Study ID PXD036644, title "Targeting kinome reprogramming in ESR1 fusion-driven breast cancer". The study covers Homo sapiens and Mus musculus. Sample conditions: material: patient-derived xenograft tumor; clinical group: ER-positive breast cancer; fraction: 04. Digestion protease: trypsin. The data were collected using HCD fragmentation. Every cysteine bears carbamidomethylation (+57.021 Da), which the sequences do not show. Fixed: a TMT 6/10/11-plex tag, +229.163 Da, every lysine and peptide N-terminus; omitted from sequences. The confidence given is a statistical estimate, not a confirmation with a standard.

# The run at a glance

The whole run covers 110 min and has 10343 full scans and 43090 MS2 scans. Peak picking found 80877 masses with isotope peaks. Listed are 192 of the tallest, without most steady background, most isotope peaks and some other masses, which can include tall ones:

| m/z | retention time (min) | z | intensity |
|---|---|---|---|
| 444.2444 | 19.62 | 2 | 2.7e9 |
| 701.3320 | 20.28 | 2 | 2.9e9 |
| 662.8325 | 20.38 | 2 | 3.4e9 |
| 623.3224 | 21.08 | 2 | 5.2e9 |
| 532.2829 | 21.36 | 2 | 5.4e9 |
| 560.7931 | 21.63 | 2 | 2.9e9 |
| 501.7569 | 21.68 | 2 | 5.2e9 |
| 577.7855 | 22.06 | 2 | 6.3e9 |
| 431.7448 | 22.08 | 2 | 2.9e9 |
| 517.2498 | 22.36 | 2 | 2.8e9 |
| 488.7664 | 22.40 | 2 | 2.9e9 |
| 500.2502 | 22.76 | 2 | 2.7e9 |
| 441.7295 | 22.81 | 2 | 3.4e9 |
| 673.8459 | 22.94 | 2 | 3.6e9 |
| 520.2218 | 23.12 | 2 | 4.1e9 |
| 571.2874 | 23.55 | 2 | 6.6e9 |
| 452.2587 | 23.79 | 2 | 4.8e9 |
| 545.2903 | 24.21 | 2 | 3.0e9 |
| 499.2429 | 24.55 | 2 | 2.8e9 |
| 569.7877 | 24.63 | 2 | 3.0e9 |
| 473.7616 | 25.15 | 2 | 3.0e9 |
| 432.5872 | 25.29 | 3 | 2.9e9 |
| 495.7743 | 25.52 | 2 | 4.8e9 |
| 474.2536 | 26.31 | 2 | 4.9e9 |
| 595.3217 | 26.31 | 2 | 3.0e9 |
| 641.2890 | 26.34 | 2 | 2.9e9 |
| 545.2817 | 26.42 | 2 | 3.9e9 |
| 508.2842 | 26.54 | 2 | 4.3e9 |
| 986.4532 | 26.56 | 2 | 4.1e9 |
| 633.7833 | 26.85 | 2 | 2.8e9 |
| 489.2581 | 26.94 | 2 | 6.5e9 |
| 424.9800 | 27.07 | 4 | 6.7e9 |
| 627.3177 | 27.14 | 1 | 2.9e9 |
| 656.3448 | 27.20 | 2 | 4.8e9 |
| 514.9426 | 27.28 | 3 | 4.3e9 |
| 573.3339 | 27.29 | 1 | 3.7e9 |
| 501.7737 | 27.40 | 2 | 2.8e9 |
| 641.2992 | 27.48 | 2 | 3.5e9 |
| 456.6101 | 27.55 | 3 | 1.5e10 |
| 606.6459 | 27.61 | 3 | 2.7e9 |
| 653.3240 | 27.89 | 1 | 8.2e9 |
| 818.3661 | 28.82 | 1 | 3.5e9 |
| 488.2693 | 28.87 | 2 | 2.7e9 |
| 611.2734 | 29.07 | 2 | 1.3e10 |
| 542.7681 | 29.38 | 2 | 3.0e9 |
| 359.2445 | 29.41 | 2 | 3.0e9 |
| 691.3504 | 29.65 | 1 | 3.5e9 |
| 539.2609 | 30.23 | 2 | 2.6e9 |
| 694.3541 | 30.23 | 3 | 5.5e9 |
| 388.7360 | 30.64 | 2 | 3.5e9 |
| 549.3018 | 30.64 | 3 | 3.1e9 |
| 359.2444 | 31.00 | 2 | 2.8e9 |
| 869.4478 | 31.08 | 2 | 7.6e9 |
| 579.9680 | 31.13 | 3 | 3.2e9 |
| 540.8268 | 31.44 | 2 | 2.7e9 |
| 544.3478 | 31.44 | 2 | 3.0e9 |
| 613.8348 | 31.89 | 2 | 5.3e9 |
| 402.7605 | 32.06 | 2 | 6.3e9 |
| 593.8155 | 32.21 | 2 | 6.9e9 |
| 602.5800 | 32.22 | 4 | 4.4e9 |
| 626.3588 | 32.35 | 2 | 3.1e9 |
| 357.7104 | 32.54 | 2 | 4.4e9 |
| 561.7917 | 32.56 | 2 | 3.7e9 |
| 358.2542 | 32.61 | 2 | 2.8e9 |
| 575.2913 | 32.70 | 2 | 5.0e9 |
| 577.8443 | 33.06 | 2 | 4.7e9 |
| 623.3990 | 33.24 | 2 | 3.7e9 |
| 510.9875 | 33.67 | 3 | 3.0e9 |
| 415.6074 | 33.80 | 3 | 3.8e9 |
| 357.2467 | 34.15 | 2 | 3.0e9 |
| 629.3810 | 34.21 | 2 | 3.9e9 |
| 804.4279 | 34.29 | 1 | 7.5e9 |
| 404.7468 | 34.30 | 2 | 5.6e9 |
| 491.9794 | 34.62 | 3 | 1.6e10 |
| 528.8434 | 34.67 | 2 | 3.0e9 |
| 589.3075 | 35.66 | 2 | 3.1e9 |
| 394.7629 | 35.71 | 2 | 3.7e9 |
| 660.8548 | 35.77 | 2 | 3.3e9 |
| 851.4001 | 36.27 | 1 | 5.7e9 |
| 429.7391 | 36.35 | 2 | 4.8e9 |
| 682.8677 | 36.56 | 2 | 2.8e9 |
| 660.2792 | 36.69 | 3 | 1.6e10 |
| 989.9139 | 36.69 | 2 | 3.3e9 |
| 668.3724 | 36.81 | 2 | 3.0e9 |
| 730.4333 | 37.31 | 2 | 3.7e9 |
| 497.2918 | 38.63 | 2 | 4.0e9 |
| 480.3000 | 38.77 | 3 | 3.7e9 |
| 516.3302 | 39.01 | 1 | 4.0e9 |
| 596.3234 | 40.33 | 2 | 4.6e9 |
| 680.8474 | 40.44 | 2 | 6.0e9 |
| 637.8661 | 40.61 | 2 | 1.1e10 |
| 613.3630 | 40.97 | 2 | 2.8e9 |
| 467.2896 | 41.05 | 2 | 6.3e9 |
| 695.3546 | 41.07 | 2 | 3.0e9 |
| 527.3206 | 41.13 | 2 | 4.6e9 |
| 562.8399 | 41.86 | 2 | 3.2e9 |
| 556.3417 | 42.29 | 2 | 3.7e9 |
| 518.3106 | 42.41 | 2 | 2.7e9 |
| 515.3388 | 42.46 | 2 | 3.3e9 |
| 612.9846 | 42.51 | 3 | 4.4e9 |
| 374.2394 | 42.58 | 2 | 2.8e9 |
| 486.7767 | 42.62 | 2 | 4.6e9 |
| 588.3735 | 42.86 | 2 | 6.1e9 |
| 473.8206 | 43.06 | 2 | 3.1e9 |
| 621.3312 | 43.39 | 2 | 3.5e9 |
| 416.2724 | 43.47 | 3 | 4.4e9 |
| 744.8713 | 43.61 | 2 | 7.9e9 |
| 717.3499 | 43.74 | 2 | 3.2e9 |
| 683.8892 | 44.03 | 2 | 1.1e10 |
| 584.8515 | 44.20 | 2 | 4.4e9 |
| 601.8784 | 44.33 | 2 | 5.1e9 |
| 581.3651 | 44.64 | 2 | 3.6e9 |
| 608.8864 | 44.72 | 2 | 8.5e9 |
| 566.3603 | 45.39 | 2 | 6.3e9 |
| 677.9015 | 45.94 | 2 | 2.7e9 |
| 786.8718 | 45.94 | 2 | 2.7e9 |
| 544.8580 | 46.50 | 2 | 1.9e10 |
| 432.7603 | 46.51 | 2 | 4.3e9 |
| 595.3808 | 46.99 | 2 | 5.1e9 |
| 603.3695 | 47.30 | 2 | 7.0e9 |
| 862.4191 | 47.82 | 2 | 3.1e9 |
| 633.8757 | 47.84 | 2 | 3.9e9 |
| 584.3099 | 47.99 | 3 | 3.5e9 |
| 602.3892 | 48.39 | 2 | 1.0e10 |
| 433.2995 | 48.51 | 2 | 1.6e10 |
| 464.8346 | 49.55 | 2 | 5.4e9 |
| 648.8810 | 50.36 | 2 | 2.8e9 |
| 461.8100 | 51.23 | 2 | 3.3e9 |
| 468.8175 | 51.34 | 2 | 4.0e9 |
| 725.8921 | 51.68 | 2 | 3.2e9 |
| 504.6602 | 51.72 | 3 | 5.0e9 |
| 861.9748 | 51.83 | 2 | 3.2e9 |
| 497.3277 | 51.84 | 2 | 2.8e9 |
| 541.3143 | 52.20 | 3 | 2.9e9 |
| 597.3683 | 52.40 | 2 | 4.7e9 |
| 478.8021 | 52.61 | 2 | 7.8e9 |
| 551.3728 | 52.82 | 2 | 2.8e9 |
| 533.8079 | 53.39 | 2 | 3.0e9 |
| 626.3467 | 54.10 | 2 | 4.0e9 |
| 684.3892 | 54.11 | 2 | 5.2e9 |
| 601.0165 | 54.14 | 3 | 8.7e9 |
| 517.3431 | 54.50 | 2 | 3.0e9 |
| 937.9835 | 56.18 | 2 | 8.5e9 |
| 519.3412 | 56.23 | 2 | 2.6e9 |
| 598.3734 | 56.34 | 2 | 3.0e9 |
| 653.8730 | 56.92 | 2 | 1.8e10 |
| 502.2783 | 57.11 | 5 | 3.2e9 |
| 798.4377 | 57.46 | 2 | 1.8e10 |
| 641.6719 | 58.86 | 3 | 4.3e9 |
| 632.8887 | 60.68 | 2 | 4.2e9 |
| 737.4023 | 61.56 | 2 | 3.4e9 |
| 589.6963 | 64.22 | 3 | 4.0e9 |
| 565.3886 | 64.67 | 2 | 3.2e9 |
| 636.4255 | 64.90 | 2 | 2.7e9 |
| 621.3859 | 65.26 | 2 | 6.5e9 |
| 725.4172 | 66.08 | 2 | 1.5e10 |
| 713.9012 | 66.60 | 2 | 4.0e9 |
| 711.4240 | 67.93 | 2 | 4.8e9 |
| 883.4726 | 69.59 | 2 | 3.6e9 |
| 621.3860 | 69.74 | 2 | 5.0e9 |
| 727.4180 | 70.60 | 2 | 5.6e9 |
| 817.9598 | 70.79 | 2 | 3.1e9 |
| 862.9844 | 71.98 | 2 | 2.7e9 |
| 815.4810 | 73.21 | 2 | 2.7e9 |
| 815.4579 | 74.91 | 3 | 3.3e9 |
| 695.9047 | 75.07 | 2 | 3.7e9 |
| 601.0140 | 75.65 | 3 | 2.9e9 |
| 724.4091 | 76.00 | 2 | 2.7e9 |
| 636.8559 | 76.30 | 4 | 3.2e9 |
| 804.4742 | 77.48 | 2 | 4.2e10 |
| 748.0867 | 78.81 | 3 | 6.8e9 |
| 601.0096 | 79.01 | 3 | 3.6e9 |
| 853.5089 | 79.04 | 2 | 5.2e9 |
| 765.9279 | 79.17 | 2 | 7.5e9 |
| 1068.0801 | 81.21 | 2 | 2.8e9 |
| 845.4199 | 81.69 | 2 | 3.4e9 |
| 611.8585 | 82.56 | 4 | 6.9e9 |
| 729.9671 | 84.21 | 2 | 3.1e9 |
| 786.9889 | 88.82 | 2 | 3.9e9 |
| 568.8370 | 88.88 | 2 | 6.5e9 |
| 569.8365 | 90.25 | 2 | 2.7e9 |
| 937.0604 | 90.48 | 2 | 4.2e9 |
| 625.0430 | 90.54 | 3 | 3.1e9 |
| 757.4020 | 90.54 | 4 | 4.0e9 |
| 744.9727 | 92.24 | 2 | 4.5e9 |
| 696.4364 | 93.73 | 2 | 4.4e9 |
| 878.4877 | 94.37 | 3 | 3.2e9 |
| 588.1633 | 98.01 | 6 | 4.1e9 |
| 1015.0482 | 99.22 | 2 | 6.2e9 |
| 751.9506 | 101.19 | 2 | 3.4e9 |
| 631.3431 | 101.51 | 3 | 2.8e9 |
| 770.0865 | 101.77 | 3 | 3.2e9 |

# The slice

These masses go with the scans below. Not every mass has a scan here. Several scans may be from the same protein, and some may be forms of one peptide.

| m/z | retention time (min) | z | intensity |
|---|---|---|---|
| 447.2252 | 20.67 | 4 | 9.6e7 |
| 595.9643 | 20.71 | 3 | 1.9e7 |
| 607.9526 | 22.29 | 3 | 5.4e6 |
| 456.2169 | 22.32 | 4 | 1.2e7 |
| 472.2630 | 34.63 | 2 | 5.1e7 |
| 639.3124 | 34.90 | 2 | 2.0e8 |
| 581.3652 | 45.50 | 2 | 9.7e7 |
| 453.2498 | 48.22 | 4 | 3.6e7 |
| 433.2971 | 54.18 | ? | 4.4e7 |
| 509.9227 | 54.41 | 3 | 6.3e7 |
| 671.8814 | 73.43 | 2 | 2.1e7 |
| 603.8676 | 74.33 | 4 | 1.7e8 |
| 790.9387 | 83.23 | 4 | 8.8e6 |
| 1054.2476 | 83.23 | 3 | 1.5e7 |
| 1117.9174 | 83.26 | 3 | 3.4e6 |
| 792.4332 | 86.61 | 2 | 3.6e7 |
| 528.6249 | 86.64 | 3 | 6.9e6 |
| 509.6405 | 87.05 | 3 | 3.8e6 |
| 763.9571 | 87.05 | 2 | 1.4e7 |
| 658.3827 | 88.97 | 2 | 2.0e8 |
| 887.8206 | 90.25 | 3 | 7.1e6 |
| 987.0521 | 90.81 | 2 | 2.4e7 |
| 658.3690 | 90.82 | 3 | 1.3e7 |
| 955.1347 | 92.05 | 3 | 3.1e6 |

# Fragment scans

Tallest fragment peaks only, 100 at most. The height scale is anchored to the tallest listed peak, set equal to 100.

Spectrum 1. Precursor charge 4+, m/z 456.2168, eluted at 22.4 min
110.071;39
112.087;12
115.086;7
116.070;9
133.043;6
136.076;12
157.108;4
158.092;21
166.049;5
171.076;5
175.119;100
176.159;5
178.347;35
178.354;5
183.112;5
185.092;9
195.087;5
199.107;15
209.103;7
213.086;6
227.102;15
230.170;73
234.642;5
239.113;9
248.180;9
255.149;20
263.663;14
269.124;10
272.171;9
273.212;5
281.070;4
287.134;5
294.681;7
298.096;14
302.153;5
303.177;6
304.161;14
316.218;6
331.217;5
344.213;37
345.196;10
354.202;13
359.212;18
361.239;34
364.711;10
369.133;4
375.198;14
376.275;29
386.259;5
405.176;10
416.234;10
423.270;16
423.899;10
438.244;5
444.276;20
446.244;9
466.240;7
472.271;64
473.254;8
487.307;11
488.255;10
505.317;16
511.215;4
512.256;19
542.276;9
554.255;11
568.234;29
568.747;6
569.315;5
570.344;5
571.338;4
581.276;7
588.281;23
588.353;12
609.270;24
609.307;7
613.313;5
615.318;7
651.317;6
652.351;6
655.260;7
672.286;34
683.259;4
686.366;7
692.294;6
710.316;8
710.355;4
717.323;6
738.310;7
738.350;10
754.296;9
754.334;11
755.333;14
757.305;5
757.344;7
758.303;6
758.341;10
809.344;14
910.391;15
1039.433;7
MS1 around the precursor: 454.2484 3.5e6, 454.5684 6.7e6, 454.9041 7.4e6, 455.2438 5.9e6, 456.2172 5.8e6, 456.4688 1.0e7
Interpretation: NQVDPETHCHAER (99%)
From: DNA dC->dU-editing enzyme APOBEC-3D (APOBEC3D, Q96AK3, Homo sapiens) (or a close relative)
Peak assignments: 110.071 [imm(H)] | 112.087 [imm(R-NH3)] | 133.043 [imm(C(cam))] | 157.108 [y1-H2O] | 158.092 [y1-NH3] | 175.119 [y1] | 230.170 [whole tag] | 287.134 [y2-NH3] | 304.161 [y2] | 316.218 [a1] | 344.213 [b1] | 369.133 [internal-CHA] | 375.198 [y3] | 405.176 [y6 2+] | 444.276 [a2] | 472.271 [b2] | 511.215 [y8-H2O 2+] | 512.256 [y4] | 568.747 [y9 2+] | 571.338 [b3] | 655.260 [y5-NH3] | 672.286 [y5] | 686.366 [b4] | 809.344 [y6] | 910.391 [y7] | 1039.433 [y8]

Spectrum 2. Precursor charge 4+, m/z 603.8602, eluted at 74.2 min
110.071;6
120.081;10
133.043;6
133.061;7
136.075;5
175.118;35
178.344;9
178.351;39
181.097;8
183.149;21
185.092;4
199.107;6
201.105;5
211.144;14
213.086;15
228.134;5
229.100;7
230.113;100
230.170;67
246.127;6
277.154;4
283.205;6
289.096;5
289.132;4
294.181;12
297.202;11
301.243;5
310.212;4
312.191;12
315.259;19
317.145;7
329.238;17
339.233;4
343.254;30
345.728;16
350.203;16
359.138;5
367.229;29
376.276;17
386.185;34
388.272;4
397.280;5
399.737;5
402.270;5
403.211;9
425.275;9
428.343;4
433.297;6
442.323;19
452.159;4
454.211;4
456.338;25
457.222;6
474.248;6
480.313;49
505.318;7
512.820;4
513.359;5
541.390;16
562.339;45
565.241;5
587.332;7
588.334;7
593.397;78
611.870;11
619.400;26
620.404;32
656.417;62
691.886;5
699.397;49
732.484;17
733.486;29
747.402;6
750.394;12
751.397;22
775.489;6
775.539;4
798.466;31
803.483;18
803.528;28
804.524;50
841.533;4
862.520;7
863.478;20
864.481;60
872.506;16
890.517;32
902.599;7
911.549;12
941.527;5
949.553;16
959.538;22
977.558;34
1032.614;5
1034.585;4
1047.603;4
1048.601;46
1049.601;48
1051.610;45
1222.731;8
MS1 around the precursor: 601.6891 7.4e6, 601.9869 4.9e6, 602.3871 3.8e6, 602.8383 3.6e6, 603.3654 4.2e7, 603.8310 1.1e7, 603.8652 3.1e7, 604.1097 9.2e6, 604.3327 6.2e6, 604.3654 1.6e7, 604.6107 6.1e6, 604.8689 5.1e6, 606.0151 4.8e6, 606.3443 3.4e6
Interpretation: HLLPLVQCPTLIVHGEK (99%)
From: Serine hydrolase BPHL (Bphl, Q8R164, Mus musculus)
Peak assignments: 110.071 [imm(H)] | 133.043 [imm(C(cam))] | 230.170 [whole tag] | 294.181 [internal-PTL-H2O] | 297.202 [b3 2+] | 310.212 [internal-PLV] | 312.191 [internal-PTL] | 339.233 [a1] | 345.728 [b4 2+] | 350.203 [y4 2+] | 359.138 [internal-CPT] | 367.229 [b1] | 376.276 [y1] | 399.737 [y5 2+] | 402.270 [b5 2+] | 425.275 [internal-PTLI] | 480.313 [b2] | 505.318 [y2] | 512.820 [y7 2+] | 562.339 [y3] | 587.332 [b8-NH3 2+] | 593.397 [b3] | 611.870 [y9 2+] | 691.886 [y10 2+] | 699.397 [y4] | 747.402 [y11-NH3 2+] | 775.539 [a5] | 798.466 [y5] | 803.528 [b5] | 902.599 [b6] | 911.549 [y6] | 1222.731 [y9]

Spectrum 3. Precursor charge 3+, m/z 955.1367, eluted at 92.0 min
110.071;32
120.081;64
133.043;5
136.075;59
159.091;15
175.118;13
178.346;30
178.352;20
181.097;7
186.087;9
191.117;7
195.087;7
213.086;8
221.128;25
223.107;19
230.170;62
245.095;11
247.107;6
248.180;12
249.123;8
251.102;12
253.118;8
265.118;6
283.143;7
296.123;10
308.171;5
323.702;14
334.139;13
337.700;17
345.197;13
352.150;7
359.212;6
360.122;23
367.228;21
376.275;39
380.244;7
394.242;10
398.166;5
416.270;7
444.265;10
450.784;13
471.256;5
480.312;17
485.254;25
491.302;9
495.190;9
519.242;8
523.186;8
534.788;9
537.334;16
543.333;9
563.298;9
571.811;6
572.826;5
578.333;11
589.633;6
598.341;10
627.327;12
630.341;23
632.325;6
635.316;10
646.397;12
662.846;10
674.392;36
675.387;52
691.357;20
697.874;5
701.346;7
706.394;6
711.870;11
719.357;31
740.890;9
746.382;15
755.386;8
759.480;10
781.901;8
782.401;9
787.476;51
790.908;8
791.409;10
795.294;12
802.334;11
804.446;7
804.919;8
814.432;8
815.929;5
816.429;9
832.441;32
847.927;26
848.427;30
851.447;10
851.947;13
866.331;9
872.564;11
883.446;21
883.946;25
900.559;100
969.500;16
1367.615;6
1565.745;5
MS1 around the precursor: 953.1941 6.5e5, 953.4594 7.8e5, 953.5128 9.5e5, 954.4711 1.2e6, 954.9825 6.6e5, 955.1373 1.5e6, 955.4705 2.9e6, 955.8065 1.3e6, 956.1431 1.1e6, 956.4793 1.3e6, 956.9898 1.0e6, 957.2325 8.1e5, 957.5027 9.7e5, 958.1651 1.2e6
Interpretation: HIGHLLPM[Oxidation]DYSANAIAFYSYTFS (99%)
From: N-acetyl-D-glucosamine kinase (NAGK, Q9UJ70, Homo sapiens)
Peak assignments: 110.071 [imm(H)] | 120.081 [imm(F)] | 136.075 [imm(Y)] | 230.170 [whole tag] | 253.118 [y2] | 308.171 [internal-IGH] | 334.139 [internal-SYT-H2O] | 337.700 [b4 2+] | 352.150 [internal-SYT] | 360.122 [internal-PM[Oxidation]D] | 367.228 [b1] | 394.242 [b5 2+] | 450.784 [b6 2+] | 480.312 [b2] | 523.186 [internal-PM[Oxidation]DY] | 537.334 [b3] | 572.826 [b8 2+] | 630.341 [b9 2+] | 646.397 [a4] | 674.392 [b4] | 711.870 [b10 2+] | 746.382 [b11-H2O 2+] | 755.386 [b11 2+] | 759.480 [a5] | 781.901 [b12-H2O 2+] | 782.401 [b12-H2O 2+ 13C] | 787.476 [b5] | 790.908 [b12 2+] | 791.409 [b12 2+ 13C] | 847.927 [b13 2+] | 848.427 [b13 2+ 13C] | 872.564 [a6] | 883.446 [b14 2+] | 883.946 [b14 2+ 13C] | 900.559 [b6]

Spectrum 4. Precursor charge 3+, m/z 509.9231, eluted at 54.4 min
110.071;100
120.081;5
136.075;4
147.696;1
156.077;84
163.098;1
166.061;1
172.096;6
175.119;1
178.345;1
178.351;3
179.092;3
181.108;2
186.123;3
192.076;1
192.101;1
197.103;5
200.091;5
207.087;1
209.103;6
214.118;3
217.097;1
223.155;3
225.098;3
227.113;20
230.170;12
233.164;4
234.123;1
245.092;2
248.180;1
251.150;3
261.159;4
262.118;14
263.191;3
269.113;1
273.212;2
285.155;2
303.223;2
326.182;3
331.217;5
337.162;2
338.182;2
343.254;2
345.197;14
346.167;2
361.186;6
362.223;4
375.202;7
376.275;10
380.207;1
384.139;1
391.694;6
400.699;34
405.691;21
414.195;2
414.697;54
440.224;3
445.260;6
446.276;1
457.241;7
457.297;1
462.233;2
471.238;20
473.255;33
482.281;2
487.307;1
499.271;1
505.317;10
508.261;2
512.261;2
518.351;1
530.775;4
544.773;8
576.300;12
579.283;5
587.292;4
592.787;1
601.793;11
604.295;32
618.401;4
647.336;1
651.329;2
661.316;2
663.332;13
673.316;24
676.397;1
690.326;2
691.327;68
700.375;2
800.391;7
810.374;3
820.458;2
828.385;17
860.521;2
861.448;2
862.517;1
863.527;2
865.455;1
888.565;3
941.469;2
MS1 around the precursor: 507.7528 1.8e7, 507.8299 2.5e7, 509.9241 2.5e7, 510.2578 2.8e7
Interpretation: DQMSHLFNVAH (99%)
From: Multifunctional protein CAD (CAD, P27708, Homo sapiens)
Peak assignments: 110.071 [imm(H)] | 120.081 [imm(F)] | 156.077 [y1] | 186.123 [internal-NV-CO] | 197.103 [internal-SH-CO] | 207.087 [internal-SH-H2O] | 209.103 [y2-H2O] | 214.118 [internal-NV] | 223.155 [internal-HL-CO] | 225.098 [internal-SH] | 227.113 [y2] | 230.170 [whole tag] | 233.164 [internal-LF-CO] | 234.123 [internal-FN-CO] | 251.150 [internal-HL] | 261.159 [internal-LF] | 262.118 [internal-FN] | 285.155 [internal-NVA] | 326.182 [y3] | 338.182 [internal-SHL] | 345.197 [b1] | 361.186 [internal-FNV] | 375.202 [internal-LFN] | 405.691 [b5-H2O 2+] | 414.697 [b5 2+] | 440.224 [y4] | 445.260 [a2] | 462.233 [b6-H2O 2+] | 471.238 [b6 2+] | 473.255 [b2] | 512.261 [internal-HLFN] | 544.773 [b7 2+] | 576.300 [a3] | 587.292 [y5] | 592.787 [b8-H2O 2+] | 601.793 [b8 2+] | 604.295 [b3] | 651.329 [b9 2+] | 663.332 [a4] | 673.316 [b4-H2O] | 691.327 [b4] | 700.375 [y6] | 800.391 [a5] | 810.374 [b5-H2O] | 828.385 [b5] | 941.469 [b6]

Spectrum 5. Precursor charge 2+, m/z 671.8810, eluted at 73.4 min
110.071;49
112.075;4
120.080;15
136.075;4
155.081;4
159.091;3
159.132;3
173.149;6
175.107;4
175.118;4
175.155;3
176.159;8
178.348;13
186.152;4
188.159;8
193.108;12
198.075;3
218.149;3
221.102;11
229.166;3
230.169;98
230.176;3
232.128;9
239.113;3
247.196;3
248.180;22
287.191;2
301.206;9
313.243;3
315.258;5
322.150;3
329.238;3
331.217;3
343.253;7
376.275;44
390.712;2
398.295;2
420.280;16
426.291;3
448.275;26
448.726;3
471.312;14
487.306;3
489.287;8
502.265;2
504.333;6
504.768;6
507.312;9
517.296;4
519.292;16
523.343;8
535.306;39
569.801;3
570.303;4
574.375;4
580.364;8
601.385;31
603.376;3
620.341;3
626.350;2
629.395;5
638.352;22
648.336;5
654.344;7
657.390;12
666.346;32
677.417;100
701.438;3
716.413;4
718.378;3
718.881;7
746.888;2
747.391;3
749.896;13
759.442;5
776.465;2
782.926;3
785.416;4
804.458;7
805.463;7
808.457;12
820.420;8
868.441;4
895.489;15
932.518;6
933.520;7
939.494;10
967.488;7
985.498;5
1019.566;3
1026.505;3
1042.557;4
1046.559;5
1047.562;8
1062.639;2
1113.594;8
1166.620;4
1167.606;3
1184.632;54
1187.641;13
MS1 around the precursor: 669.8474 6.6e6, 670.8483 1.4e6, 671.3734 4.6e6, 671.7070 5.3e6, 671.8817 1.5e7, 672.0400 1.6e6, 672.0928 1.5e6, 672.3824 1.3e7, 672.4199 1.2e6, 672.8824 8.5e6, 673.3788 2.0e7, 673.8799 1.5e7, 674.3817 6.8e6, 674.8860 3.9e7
Interpretation: no confident match

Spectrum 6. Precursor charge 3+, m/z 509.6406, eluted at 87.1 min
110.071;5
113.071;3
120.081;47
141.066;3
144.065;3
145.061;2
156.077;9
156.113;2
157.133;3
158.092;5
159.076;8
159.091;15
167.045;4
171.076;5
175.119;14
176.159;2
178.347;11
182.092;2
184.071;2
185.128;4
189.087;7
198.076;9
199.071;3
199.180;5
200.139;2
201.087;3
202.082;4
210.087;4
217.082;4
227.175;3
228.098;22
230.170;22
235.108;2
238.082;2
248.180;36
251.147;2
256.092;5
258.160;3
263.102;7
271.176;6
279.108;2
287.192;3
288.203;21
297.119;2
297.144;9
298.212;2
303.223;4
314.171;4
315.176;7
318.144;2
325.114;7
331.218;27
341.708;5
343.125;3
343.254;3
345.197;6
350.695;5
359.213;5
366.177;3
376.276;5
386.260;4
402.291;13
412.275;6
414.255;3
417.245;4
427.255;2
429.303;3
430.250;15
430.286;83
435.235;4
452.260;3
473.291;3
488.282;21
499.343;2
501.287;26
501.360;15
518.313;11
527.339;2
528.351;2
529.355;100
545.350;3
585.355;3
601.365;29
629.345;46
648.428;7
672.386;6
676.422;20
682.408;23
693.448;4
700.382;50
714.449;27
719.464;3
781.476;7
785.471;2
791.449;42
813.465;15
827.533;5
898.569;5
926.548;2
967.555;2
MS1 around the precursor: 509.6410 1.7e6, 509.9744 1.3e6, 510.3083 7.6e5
Interpretation: EAAQALLLAELR (99%)
From: WD repeat-containing protein 7 (WDR7, Q9Y4E6, Homo sapiens)
Peak assignments: 158.092 [y1-NH3] | 175.119 [y1] | 230.170 [whole tag] | 271.176 [y2-NH3] | 288.203 [y2] | 298.212 [internal-ALL] | 314.171 [internal-LAE] | 331.218 [a1] | 359.213 [b1] | 417.245 [y3] | 427.255 [internal-LLAE] | 430.250 [b2] | 473.291 [a3] | 488.282 [y4] | 501.287 [b3] | 601.365 [y5] | 629.345 [b4] | 672.386 [a5] | 700.382 [b5] | 714.449 [y6] | 785.471 [a6] | 813.465 [b6] | 827.533 [y7] | 898.569 [y8] | 926.548 [b7]

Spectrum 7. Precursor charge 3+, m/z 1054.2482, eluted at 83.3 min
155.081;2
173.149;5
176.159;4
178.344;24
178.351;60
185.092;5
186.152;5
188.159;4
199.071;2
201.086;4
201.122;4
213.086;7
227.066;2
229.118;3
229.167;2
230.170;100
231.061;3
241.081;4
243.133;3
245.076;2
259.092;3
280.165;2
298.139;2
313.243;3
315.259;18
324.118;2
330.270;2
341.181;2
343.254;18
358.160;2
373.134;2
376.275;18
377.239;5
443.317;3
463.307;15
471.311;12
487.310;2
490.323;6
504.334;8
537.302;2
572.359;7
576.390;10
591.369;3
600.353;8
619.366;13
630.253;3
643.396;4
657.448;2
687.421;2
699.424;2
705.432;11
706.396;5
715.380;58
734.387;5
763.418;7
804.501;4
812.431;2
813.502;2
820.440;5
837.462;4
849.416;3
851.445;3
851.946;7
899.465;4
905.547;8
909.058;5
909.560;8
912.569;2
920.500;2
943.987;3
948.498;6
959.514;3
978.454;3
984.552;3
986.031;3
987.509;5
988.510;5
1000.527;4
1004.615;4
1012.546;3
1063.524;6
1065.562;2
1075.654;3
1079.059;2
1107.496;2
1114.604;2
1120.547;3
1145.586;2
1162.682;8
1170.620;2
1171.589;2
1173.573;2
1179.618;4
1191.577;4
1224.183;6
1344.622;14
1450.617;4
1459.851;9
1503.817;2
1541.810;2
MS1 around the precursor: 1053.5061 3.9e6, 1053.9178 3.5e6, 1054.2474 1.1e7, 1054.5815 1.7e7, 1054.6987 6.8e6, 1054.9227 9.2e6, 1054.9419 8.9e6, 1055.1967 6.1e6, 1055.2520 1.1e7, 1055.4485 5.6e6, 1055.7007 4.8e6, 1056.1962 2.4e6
Interpretation: IQEDPSLCGDKPSISAVTVELSK (99%)
From: COMM domain-containing protein 9 (COMMD9, Q9P000, Homo sapiens)
Peak assignments: 230.170 [whole tag] | 315.259 [a1] | 343.254 [b1] | 373.134 [internal-QED] | 376.275 [y1] | 443.317 [a2] | 463.307 [y2] | 471.311 [b2] | 572.359 [a3] | 576.390 [y3] | 600.353 [b3] | 630.253 [internal-PSLCGD] | 687.421 [y4-H2O] | 705.432 [y4] | 715.380 [b4] | 804.501 [y5] | 812.431 [b5] | 851.445 [b11 2+] | 899.465 [b6] | 905.547 [y6] | 909.058 [y13 2+] | 909.560 [y13 2+ 13C] | 984.552 [a7] | 1004.615 [y7] | 1012.546 [b7] | 1075.654 [y8] | 1079.059 [b16 2+] | 1162.682 [y9] | 1344.622 [b10] | 1459.851 [y12]

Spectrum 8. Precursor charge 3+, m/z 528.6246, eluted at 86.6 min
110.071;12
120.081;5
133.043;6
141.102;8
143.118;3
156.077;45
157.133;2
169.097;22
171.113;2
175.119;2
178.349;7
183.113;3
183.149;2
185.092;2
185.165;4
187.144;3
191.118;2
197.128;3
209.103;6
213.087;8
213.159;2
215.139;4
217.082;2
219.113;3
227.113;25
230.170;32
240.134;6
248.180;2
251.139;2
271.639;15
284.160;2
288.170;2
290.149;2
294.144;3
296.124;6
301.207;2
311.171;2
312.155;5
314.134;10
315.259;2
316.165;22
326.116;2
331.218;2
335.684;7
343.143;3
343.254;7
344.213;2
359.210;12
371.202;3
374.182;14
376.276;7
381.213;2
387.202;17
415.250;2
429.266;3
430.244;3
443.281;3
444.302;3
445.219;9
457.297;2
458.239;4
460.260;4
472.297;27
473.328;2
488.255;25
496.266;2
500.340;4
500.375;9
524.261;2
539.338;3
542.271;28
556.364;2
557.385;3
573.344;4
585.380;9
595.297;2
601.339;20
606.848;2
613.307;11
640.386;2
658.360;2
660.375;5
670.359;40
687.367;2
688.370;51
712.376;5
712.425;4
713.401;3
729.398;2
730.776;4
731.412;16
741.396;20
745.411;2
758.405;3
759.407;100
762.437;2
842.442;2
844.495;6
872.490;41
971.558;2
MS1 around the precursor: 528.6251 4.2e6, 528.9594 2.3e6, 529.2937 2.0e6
Interpretation: EELSALVAPAFAH (99%)
From: Multifunctional protein CAD (CAD, P27708, Homo sapiens)
Peak assignments: 110.071 [imm(H)] | 120.081 [imm(F)] | 141.102 [internal-AP-CO] | 143.118 [internal-VA-CO] | 156.077 [y1] | 169.097 [internal-AP] | 171.113 [internal-VA] | 185.165 [internal-LV-CO] | 191.118 [internal-AF-CO] | 209.103 [y2-H2O] | 213.159 [internal-LV] | 219.113 [internal-AF] | 227.113 [y2] | 230.170 [whole tag] | 240.134 [internal-APA] | 271.639 [y5 2+] | 290.149 [internal-AFA] | 316.165 [internal-PAF] | 331.218 [a1] | 359.210 [b1] | 374.182 [y3] | 387.202 [internal-APAF] | 445.219 [y4] | 460.260 [a2] | 488.255 [b2] | 542.271 [y5] | 573.344 [a3] | 601.339 [b3] | 613.307 [y6] | 660.375 [a4] | 670.359 [b4-H2O] | 688.370 [b4] | 712.376 [y7] | 731.412 [a5] | 741.396 [b5-H2O] | 759.407 [b5] | 844.495 [a6] | 872.490 [b6] | 971.558 [b7]

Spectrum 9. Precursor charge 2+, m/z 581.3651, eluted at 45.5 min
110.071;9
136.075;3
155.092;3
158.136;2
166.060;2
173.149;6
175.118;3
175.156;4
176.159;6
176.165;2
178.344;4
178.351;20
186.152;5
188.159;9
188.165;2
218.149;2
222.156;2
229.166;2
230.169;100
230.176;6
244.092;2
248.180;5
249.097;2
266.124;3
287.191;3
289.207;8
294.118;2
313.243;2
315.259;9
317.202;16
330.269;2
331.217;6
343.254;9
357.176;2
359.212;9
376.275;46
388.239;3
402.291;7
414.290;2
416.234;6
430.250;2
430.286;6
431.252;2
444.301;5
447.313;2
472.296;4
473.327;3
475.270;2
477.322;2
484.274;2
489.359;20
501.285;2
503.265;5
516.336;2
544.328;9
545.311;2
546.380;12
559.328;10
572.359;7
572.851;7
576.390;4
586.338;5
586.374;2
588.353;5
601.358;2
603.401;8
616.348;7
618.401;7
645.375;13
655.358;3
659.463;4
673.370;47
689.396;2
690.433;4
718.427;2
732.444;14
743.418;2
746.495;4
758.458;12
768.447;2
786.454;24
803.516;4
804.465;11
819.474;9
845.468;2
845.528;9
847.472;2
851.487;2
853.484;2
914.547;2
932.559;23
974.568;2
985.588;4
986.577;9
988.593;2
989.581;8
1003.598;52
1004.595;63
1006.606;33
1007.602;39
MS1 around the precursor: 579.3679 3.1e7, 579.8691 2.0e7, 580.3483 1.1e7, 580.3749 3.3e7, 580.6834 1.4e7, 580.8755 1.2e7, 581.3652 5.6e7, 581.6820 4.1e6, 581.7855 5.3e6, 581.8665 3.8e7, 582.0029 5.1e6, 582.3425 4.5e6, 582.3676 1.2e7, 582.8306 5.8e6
Interpretation: GESLGIK (98%)
From: Cysteine and glycine-rich protein 1 (CSRP1, P21291, Homo sapiens)
Peak assignments: 230.169 [whole tag] | 287.191 [b1] | 376.275 [y1] | 388.239 [a2] | 416.234 [b2] | 475.270 [a3] | 489.359 [y2] | 503.265 [b3] | 546.380 [y3] | 572.359 [prec-H2O 2+] | 572.851 [prec-NH3 2+] | 588.353 [a4] | 616.348 [b4] | 645.375 [a5] | 655.358 [b5-H2O] | 659.463 [y4] | 673.370 [b5] | 746.495 [y5] | 758.458 [a6] | 768.447 [b6-H2O] | 786.454 [b6]

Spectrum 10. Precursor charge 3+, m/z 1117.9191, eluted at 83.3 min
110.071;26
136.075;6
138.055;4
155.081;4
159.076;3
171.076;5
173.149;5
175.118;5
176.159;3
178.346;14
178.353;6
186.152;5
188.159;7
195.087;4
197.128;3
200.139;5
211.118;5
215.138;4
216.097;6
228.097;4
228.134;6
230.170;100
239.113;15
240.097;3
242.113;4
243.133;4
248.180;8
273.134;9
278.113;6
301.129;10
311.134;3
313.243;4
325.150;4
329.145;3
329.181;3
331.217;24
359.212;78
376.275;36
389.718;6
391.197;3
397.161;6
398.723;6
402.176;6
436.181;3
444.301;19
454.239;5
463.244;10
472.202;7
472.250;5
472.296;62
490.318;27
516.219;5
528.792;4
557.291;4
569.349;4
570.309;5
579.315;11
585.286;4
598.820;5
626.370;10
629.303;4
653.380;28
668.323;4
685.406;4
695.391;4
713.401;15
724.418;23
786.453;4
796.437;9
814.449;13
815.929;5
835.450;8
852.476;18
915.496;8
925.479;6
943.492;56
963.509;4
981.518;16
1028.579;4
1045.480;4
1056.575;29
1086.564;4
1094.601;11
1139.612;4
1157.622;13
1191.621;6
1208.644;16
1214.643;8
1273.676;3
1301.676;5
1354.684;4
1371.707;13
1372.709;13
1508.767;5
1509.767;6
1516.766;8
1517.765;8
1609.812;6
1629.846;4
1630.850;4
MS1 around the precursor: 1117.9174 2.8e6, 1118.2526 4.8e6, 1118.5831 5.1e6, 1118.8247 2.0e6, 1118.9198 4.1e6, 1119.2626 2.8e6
Interpretation: ELPGSTELTGSTNLITHYNLEQAYNK (99%)
From: Mediator of RNA polymerase II transcription subunit 19 (MED19, A0JLT2, Homo sapiens)
Peak assignments: 110.071 [imm(H)] | 136.075 [imm(Y)] | 155.081 [internal-PG] | 159.076 [internal-TG] | 197.128 [internal-LT-H2O] | 200.139 [internal-NL-CO] | 211.118 [internal-TH-CO] | 215.138 [internal-LT] | 216.097 [internal-TN] | 228.134 [internal-NL] | 230.170 [whole tag] | 239.113 [internal-TH] | 242.113 [internal-PGS] | 243.133 [internal-EL] | 273.134 [internal-HY-CO] | 278.113 [internal-YN] | 301.129 [internal-HY] | 311.134 [internal-EQA-H2O] | 329.145 [internal-EQA] | 329.181 [internal-TNL] | 331.217 [a1] | 359.212 [b1] | 376.275 [y1] | 391.197 [internal-YNL] | 402.176 [internal-THY] | 444.301 [a2] | 472.202 [internal-PGSTE] | 472.296 [b2] | 490.318 [y2] | 516.219 [internal-THYN] | 569.349 [b3] | 585.286 [internal-PGSTEL] | 626.370 [b4] | 653.380 [y3] | 685.406 [a5] | 695.391 [b5-H2O] | 713.401 [b5] | 724.418 [y4] | 786.453 [a6] | 796.437 [b6-H2O] | 814.449 [b6] | 835.450 [y5-NH3] | 852.476 [y5] | 915.496 [a7] | 925.479 [b7-H2O] | 943.492 [b7] | 963.509 [y6-H2O] | 981.518 [y6] | 1028.579 [a8] | 1056.575 [b8] | 1094.601 [y7] | 1139.612 [b9-H2O] | 1157.622 [b9] | 1191.621 [y8-NH3] | 1208.644 [y8] | 1214.643 [b10] | 1273.676 [a11] | 1301.676 [b11] | 1354.684 [y9-NH3] | 1371.707 [y9] | 1372.709 [y9 13C] | 1508.767 [y10] | 1509.767 [y10 13C] | 1516.766 [b13] | 1517.765 [b13 13C] | 1609.812 [y11] | 1629.846 [b14] | 1630.850 [b14 13C]

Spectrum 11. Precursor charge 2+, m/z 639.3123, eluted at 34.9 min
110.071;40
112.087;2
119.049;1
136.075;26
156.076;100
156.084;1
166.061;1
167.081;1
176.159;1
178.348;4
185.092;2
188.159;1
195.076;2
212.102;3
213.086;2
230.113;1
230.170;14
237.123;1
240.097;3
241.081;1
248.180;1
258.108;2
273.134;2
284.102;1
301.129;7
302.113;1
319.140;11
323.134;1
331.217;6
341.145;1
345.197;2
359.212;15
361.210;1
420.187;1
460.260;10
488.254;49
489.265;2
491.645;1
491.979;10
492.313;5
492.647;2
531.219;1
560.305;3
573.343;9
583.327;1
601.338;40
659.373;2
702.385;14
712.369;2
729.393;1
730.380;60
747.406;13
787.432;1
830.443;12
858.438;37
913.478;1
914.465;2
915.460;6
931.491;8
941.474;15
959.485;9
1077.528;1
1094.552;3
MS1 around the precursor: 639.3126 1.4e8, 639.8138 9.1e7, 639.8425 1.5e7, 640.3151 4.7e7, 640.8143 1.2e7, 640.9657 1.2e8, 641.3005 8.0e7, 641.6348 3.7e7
Interpretation: EELEQTYH (99%)
From: Lamin-B1 (LMNB1, P20700, Homo sapiens)
Peak assignments: 110.071 [imm(H)] | 136.075 [imm(Y)] | 156.076 [y1] | 212.102 [internal-QT-H2O] | 230.113 [internal-QT] | 230.170 [whole tag] | 240.097 [internal-EQ-H2O] | 258.108 [internal-EQ] | 301.129 [y2-H2O] | 319.140 [y2] | 331.217 [a1] | 359.212 [b1] | 420.187 [y3] | 460.260 [a2] | 488.254 [b2] | 531.219 [y4-NH3] | 573.343 [a3] | 583.327 [b3-H2O] | 601.338 [b3] | 702.385 [a4] | 712.369 [b4-H2O] | 730.380 [b4] | 830.443 [a5] | 858.438 [b5] | 931.491 [a6] | 941.474 [b6-H2O] | 959.485 [b6]

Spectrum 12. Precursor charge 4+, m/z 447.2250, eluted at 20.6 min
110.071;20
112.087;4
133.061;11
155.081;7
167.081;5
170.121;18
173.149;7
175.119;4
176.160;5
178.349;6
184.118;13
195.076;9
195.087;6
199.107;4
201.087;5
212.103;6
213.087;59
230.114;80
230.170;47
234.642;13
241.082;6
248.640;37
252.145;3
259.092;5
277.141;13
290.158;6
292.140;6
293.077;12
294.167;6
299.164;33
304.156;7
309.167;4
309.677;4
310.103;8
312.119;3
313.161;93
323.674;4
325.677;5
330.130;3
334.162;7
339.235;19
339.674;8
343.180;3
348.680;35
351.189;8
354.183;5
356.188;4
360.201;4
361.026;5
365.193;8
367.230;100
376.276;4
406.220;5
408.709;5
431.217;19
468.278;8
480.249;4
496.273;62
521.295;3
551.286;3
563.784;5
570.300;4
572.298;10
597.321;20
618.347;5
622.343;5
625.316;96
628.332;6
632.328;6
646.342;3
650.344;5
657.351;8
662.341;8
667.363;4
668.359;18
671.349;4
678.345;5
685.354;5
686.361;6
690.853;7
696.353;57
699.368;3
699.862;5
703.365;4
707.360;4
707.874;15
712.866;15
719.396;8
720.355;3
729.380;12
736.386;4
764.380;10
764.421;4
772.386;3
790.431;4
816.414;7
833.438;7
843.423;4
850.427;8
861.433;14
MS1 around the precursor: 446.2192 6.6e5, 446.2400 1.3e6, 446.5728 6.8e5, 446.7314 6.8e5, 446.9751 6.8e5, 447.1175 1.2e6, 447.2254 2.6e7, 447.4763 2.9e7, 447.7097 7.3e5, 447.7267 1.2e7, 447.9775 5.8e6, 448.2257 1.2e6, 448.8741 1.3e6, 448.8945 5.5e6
Interpretation: HEEAPGHRPTTNPN (99%)
From: Cysteine and glycine-rich protein 1 (CSRP1, P21291, Homo sapiens)
Peak assignments: 110.071 [imm(H)] | 112.087 [imm(R-NH3)] | 133.061 [y1] | 155.081 [internal-PG] | 184.118 [b1 2+] | 195.087 [internal-GH] | 199.107 [internal-PT] | 201.087 [internal-EA] | 212.103 [y2-H2O] | 213.087 [y2-NH3] | 230.114 [y2] | 230.170 [whole tag] | 241.082 [internal-EE-H2O] | 248.640 [b2 2+] | 259.092 [internal-EE] | 292.140 [internal-PGH] | 294.167 [internal-HR] | 304.156 [b3-H2O 2+] | 312.119 [internal-EEA-H2O] | 313.161 [b3 2+] | 330.130 [internal-EEA] | 339.235 [a1] | 339.674 [b4-H2O 2+] | 348.680 [b4 2+] | 351.189 [internal-GHR] | 367.230 [b1] | 468.278 [a2] | 496.273 [b2] | 563.784 [b8-NH3 2+] | 572.298 [b8 2+] | 597.321 [a3] | 625.316 [b3] | 646.342 [internal-PGHRPT] | 662.341 [b10-H2O 2+] | 668.359 [a4] | 671.349 [b10 2+] | 678.345 [b4-H2O] | 696.353 [b4] | 712.866 [b11-H2O 2+] | 850.427 [b6]

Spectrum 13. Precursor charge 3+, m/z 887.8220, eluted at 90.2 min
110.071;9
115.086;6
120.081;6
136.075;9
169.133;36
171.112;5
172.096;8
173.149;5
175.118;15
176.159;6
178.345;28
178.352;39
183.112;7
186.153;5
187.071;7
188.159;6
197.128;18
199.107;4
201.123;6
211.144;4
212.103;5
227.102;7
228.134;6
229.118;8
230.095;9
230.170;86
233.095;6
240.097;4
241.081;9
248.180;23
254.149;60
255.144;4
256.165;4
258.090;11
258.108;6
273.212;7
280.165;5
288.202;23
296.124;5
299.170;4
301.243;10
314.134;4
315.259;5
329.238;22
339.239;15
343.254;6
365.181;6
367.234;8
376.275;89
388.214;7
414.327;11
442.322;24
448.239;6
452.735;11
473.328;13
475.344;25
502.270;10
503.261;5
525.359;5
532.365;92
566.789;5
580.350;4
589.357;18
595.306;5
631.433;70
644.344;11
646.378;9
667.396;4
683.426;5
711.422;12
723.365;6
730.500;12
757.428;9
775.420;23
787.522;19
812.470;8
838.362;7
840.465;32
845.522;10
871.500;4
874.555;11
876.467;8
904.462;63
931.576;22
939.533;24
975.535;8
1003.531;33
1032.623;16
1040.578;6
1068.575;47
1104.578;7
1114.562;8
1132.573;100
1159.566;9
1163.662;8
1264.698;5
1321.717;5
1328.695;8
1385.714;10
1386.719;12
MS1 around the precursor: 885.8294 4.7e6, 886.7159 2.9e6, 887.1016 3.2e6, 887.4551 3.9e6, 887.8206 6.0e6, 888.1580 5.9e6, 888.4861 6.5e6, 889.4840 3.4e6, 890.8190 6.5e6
Interpretation: VIM[Oxidation]GEEVEPVGLMTGSGVVGVK (99%)
From: Multifunctional protein CAD (CAD, P27708, Homo sapiens)
Peak assignments: 169.133 [internal-PV-CO] | 171.112 [internal-GL] | 187.071 [internal-GE] | 197.128 [internal-PV] | 199.107 [internal-EP-CO] | 201.123 [internal-EV-CO] | 227.102 [internal-EP] | 229.118 [internal-EV] | 230.170 [whole tag] | 233.095 [internal-MT] | 254.149 [internal-PVG] | 256.165 [internal-GVV] | 301.243 [a1] | 329.238 [b1] | 367.234 [internal-PVGL] | 376.275 [y1] | 414.327 [a2] | 442.322 [b2] | 475.344 [y2] | 525.359 [b3-CH4SO] | 532.365 [y3] | 589.357 [b3] | 631.433 [y4] | 646.378 [b4] | 711.422 [b5-CH4SO] | 730.500 [y5] | 775.420 [b5] | 787.522 [y6] | 840.465 [b6-CH4SO] | 874.555 [y7] | 876.467 [a6] | 904.462 [b6] | 931.576 [y8] | 939.533 [b7-CH4SO] | 975.535 [a7] | 1003.531 [b7] | 1032.623 [y9] | 1068.575 [b8-CH4SO] | 1104.578 [a8] | 1114.562 [b8-H2O] | 1132.573 [b8] | 1163.662 [y10] | 1264.698 [b10-CH4SO] | 1321.717 [b11-CH4SO] | 1328.695 [b10] | 1385.714 [b11] | 1386.719 [b11 13C]

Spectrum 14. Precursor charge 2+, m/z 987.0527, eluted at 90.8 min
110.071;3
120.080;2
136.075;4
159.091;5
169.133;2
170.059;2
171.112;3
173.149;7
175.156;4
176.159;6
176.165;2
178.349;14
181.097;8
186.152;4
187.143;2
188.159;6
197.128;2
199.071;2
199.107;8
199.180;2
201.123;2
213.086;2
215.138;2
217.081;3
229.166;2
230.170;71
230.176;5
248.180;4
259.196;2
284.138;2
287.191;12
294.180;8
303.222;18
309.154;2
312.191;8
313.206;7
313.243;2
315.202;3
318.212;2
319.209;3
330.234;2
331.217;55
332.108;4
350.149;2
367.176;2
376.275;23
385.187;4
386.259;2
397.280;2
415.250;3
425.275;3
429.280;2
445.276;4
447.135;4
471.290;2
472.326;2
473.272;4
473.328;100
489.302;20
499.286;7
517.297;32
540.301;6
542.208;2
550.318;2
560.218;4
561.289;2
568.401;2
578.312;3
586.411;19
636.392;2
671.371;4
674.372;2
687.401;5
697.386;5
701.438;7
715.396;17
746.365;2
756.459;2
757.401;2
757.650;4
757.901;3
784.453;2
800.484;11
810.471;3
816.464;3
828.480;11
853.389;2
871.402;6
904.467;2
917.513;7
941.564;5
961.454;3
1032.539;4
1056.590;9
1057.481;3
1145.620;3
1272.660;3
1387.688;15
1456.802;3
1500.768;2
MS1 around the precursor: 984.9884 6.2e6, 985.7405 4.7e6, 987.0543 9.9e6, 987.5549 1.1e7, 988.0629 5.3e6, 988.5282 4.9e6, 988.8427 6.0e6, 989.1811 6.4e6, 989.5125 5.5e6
Interpretation: TWPTILDTDDIPK (99%)
From: Disco-interacting protein 2 homolog A (DIP2A, Q14689, Homo sapiens)
Peak assignments: 159.091 [imm(W)] | 171.112 [internal-PT-CO] | 181.097 [internal-PT-H2O] | 187.143 [internal-TI-CO] | 197.128 [internal-TI-H2O] | 199.071 [internal-DT-H2O] | 199.107 [internal-PT] | 215.138 [internal-TI] | 217.081 [internal-DT] | 230.170 [whole tag] | 284.138 [internal-WP] | 294.180 [internal-PTI-H2O] | 303.222 [a1] | 312.191 [internal-PTI] | 331.217 [b1] | 332.108 [internal-DTD] | 367.176 [internal-WPT-H2O] | 376.275 [y1] | 385.187 [internal-WPT] | 425.275 [internal-PTIL] | 447.135 [internal-DTDD] | 473.328 [y2] | 489.302 [a2] | 499.286 [b2-H2O] | 517.297 [b2] | 540.301 [internal-PTILD] | 568.401 [y3-H2O] | 586.411 [y3] | 671.371 [y10-H2O 2+] | 687.401 [a4] | 697.386 [b4-H2O] | 701.438 [y4] | 715.396 [b4] | 800.484 [a5] | 810.471 [b5-H2O] | 816.464 [y5] | 828.480 [b5] | 917.513 [y6] | 941.564 [b6] | 1032.539 [y7] | 1056.590 [b7] | 1145.620 [y8] | 1272.660 [b9] | 1387.688 [b10] | 1456.802 [y11] | 1500.768 [b11]

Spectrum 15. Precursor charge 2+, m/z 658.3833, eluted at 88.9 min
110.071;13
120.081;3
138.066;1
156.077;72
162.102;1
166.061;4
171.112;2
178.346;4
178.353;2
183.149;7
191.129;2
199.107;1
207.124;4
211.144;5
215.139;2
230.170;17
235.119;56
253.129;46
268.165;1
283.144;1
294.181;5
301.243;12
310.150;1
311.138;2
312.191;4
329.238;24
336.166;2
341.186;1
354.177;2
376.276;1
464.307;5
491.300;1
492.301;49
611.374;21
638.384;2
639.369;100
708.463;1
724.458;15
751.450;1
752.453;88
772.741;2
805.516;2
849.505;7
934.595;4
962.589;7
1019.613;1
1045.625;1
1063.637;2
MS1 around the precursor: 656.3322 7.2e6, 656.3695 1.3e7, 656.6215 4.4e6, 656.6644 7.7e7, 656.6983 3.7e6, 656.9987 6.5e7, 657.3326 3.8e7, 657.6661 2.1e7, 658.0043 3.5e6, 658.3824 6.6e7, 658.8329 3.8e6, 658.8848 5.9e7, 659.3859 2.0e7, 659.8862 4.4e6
Interpretation: VYFLPITPH (99%)
From: Multifunctional protein CAD (CAD, P27708, Homo sapiens)
Peak assignments: 110.071 [imm(H)] | 120.081 [imm(F)] | 138.066 [y1-H2O] | 156.077 [y1] | 171.112 [internal-TP-CO] | 183.149 [internal-LP-CO] | 199.107 [internal-TP] | 211.144 [internal-LP] | 215.139 [internal-IT] | 230.170 [whole tag] | 235.119 [y2-H2O] | 253.129 [y2] | 283.144 [internal-YF-CO] | 294.181 [internal-PIT-H2O] | 301.243 [a1] | 311.138 [internal-YF] | 312.191 [internal-PIT] | 329.238 [b1] | 336.166 [y3-H2O] | 354.177 [y3] | 464.307 [a2] | 492.301 [b2] | 611.374 [a3] | 639.369 [b3] | 724.458 [a4] | 752.453 [b4] | 849.505 [b5] | 934.595 [a6] | 962.589 [b6] | 1045.625 [b7-H2O] | 1063.637 [b7]

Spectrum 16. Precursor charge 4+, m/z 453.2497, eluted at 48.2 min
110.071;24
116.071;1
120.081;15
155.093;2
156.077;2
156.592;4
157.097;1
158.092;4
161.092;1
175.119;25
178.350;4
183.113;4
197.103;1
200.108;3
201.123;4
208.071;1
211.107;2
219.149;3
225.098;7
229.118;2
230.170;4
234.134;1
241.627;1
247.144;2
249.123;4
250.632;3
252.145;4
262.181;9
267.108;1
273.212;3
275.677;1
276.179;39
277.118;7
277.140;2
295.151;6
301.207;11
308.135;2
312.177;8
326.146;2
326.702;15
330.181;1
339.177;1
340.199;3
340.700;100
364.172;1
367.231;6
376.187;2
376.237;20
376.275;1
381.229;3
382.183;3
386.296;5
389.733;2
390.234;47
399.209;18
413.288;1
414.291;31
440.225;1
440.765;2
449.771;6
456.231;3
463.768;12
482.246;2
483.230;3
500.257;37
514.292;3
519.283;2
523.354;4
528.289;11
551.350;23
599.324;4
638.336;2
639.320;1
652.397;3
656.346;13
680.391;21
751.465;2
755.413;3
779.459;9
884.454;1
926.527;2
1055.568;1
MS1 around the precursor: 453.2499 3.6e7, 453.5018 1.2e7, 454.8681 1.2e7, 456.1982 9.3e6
Interpretation: AIHEVFEVGVTSHR (99%)
From: Ras-related GTP-binding protein C (RRAGC, Q9HB90, Homo sapiens)
Peak assignments: 110.071 [imm(H)] | 120.081 [imm(F)] | 156.592 [y2 2+] | 157.097 [internal-VG] | 158.092 [y1-NH3] | 175.119 [y1] | 183.113 [internal-VT-H2O] | 197.103 [internal-SH-CO] | 200.108 [y3 2+] | 201.123 [internal-VT] | 211.107 [internal-EV-H2O] | 219.149 [internal-VF-CO] | 225.098 [internal-SH] | 229.118 [internal-EV] | 230.170 [whole tag] | 241.627 [y4-H2O 2+] | 247.144 [internal-VF] | 249.123 [internal-FE-CO] | 250.632 [y4 2+] | 267.108 [internal-HE] | 273.212 [a1] | 276.179 [b3 2+] | 277.118 [internal-FE] | 295.151 [y2-NH3] | 301.207 [b1] | 308.135 [internal-TSH-H2O] | 312.177 [y2] | 326.146 [internal-TSH] | 340.700 [b4 2+] | 376.187 [internal-EVF] | 381.229 [b5-H2O 2+] | 382.183 [y3-NH3] | 386.296 [a2] | 390.234 [b5 2+] | 399.209 [y3] | 414.291 [b2] | 463.768 [b6 2+] | 482.246 [y4-H2O] | 483.230 [y4-NH3] | 500.257 [y4] | 519.283 [b7-H2O 2+] | 523.354 [a3] | 528.289 [b7 2+] | 551.350 [b3] | 599.324 [y5] | 638.336 [y6-H2O] | 639.320 [y6-NH3] | 652.397 [a4] | 656.346 [y6] | 680.391 [b4] | 751.465 [a5] | 755.413 [y7] | 779.459 [b5] | 884.454 [y8] | 926.527 [b6] | 1055.568 [b7]

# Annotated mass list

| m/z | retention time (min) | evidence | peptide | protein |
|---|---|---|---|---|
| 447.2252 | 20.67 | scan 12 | HEEAPGHRPTTNPN | CSRP1 |
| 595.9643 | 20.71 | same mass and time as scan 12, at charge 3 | HEEAPGHRPTTNPN | CSRP1 |
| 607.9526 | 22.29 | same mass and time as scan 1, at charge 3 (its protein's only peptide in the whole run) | NQVDPETHCHAER | APOBEC3D (or a close relative) (rests on one peptide) |
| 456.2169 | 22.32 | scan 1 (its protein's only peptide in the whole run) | NQVDPETHCHAER | APOBEC3D (or a close relative) (rests on one peptide) |
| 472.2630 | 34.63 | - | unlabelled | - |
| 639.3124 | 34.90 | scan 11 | EELEQTYH | LMNB1 |
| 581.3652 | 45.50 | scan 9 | GESLGIK | CSRP1 |
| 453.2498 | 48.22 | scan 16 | AIHEVFEVGVTSHR | RRAGC |
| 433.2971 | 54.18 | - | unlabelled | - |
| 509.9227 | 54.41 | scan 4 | DQMSHLFNVAH | CAD |
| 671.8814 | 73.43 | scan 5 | unlabelled | - |
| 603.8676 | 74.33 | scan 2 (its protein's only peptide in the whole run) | HLLPLVQCPTLIVHGEK | Bphl (rests on one peptide) |
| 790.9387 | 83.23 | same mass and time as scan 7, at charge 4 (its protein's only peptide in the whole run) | IQEDPSLCGDKPSISAVTVELSK | COMMD9 (rests on one peptide) |
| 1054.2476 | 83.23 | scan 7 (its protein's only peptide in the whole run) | IQEDPSLCGDKPSISAVTVELSK | COMMD9 (rests on one peptide) |
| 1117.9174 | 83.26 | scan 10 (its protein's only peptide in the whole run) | ELPGSTELTGSTNLITHYNLEQAYNK | MED19 (rests on one peptide) |
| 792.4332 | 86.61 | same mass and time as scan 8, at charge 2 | EELSALVAPAFAH | CAD |
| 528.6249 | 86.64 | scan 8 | EELSALVAPAFAH | CAD |
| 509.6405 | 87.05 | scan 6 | EAAQALLLAELR | WDR7 |
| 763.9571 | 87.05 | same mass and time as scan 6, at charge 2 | EAAQALLLAELR | WDR7 |
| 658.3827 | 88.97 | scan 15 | VYFLPITPH | CAD |
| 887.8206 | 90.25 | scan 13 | VIM[Oxidation]GEEVEPVGLMTGSGVVGVK | CAD |
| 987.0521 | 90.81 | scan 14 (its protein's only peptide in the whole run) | TWPTILDTDDIPK | DIP2A (rests on one peptide) |
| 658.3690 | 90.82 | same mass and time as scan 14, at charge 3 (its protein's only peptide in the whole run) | TWPTILDTDDIPK | DIP2A (rests on one peptide) |
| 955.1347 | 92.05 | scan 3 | HIGHLLPM[Oxidation]DYSANAIAFYSYTFS | NAGK |

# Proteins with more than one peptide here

- Scans 4, 8, 13 and 15: 4 peptides of Multifunctional protein CAD (CAD, P27708, Homo sapiens). These scans cover residues 450-458, 572-584, 1241-1262 and 1935-1945 of its 2225 residues.
- Scans 9 and 12: 2 peptides of Cysteine and glycine-rich protein 1 (CSRP1, P21291, Homo sapiens). These scans cover residues 85-105 of its 193 residues.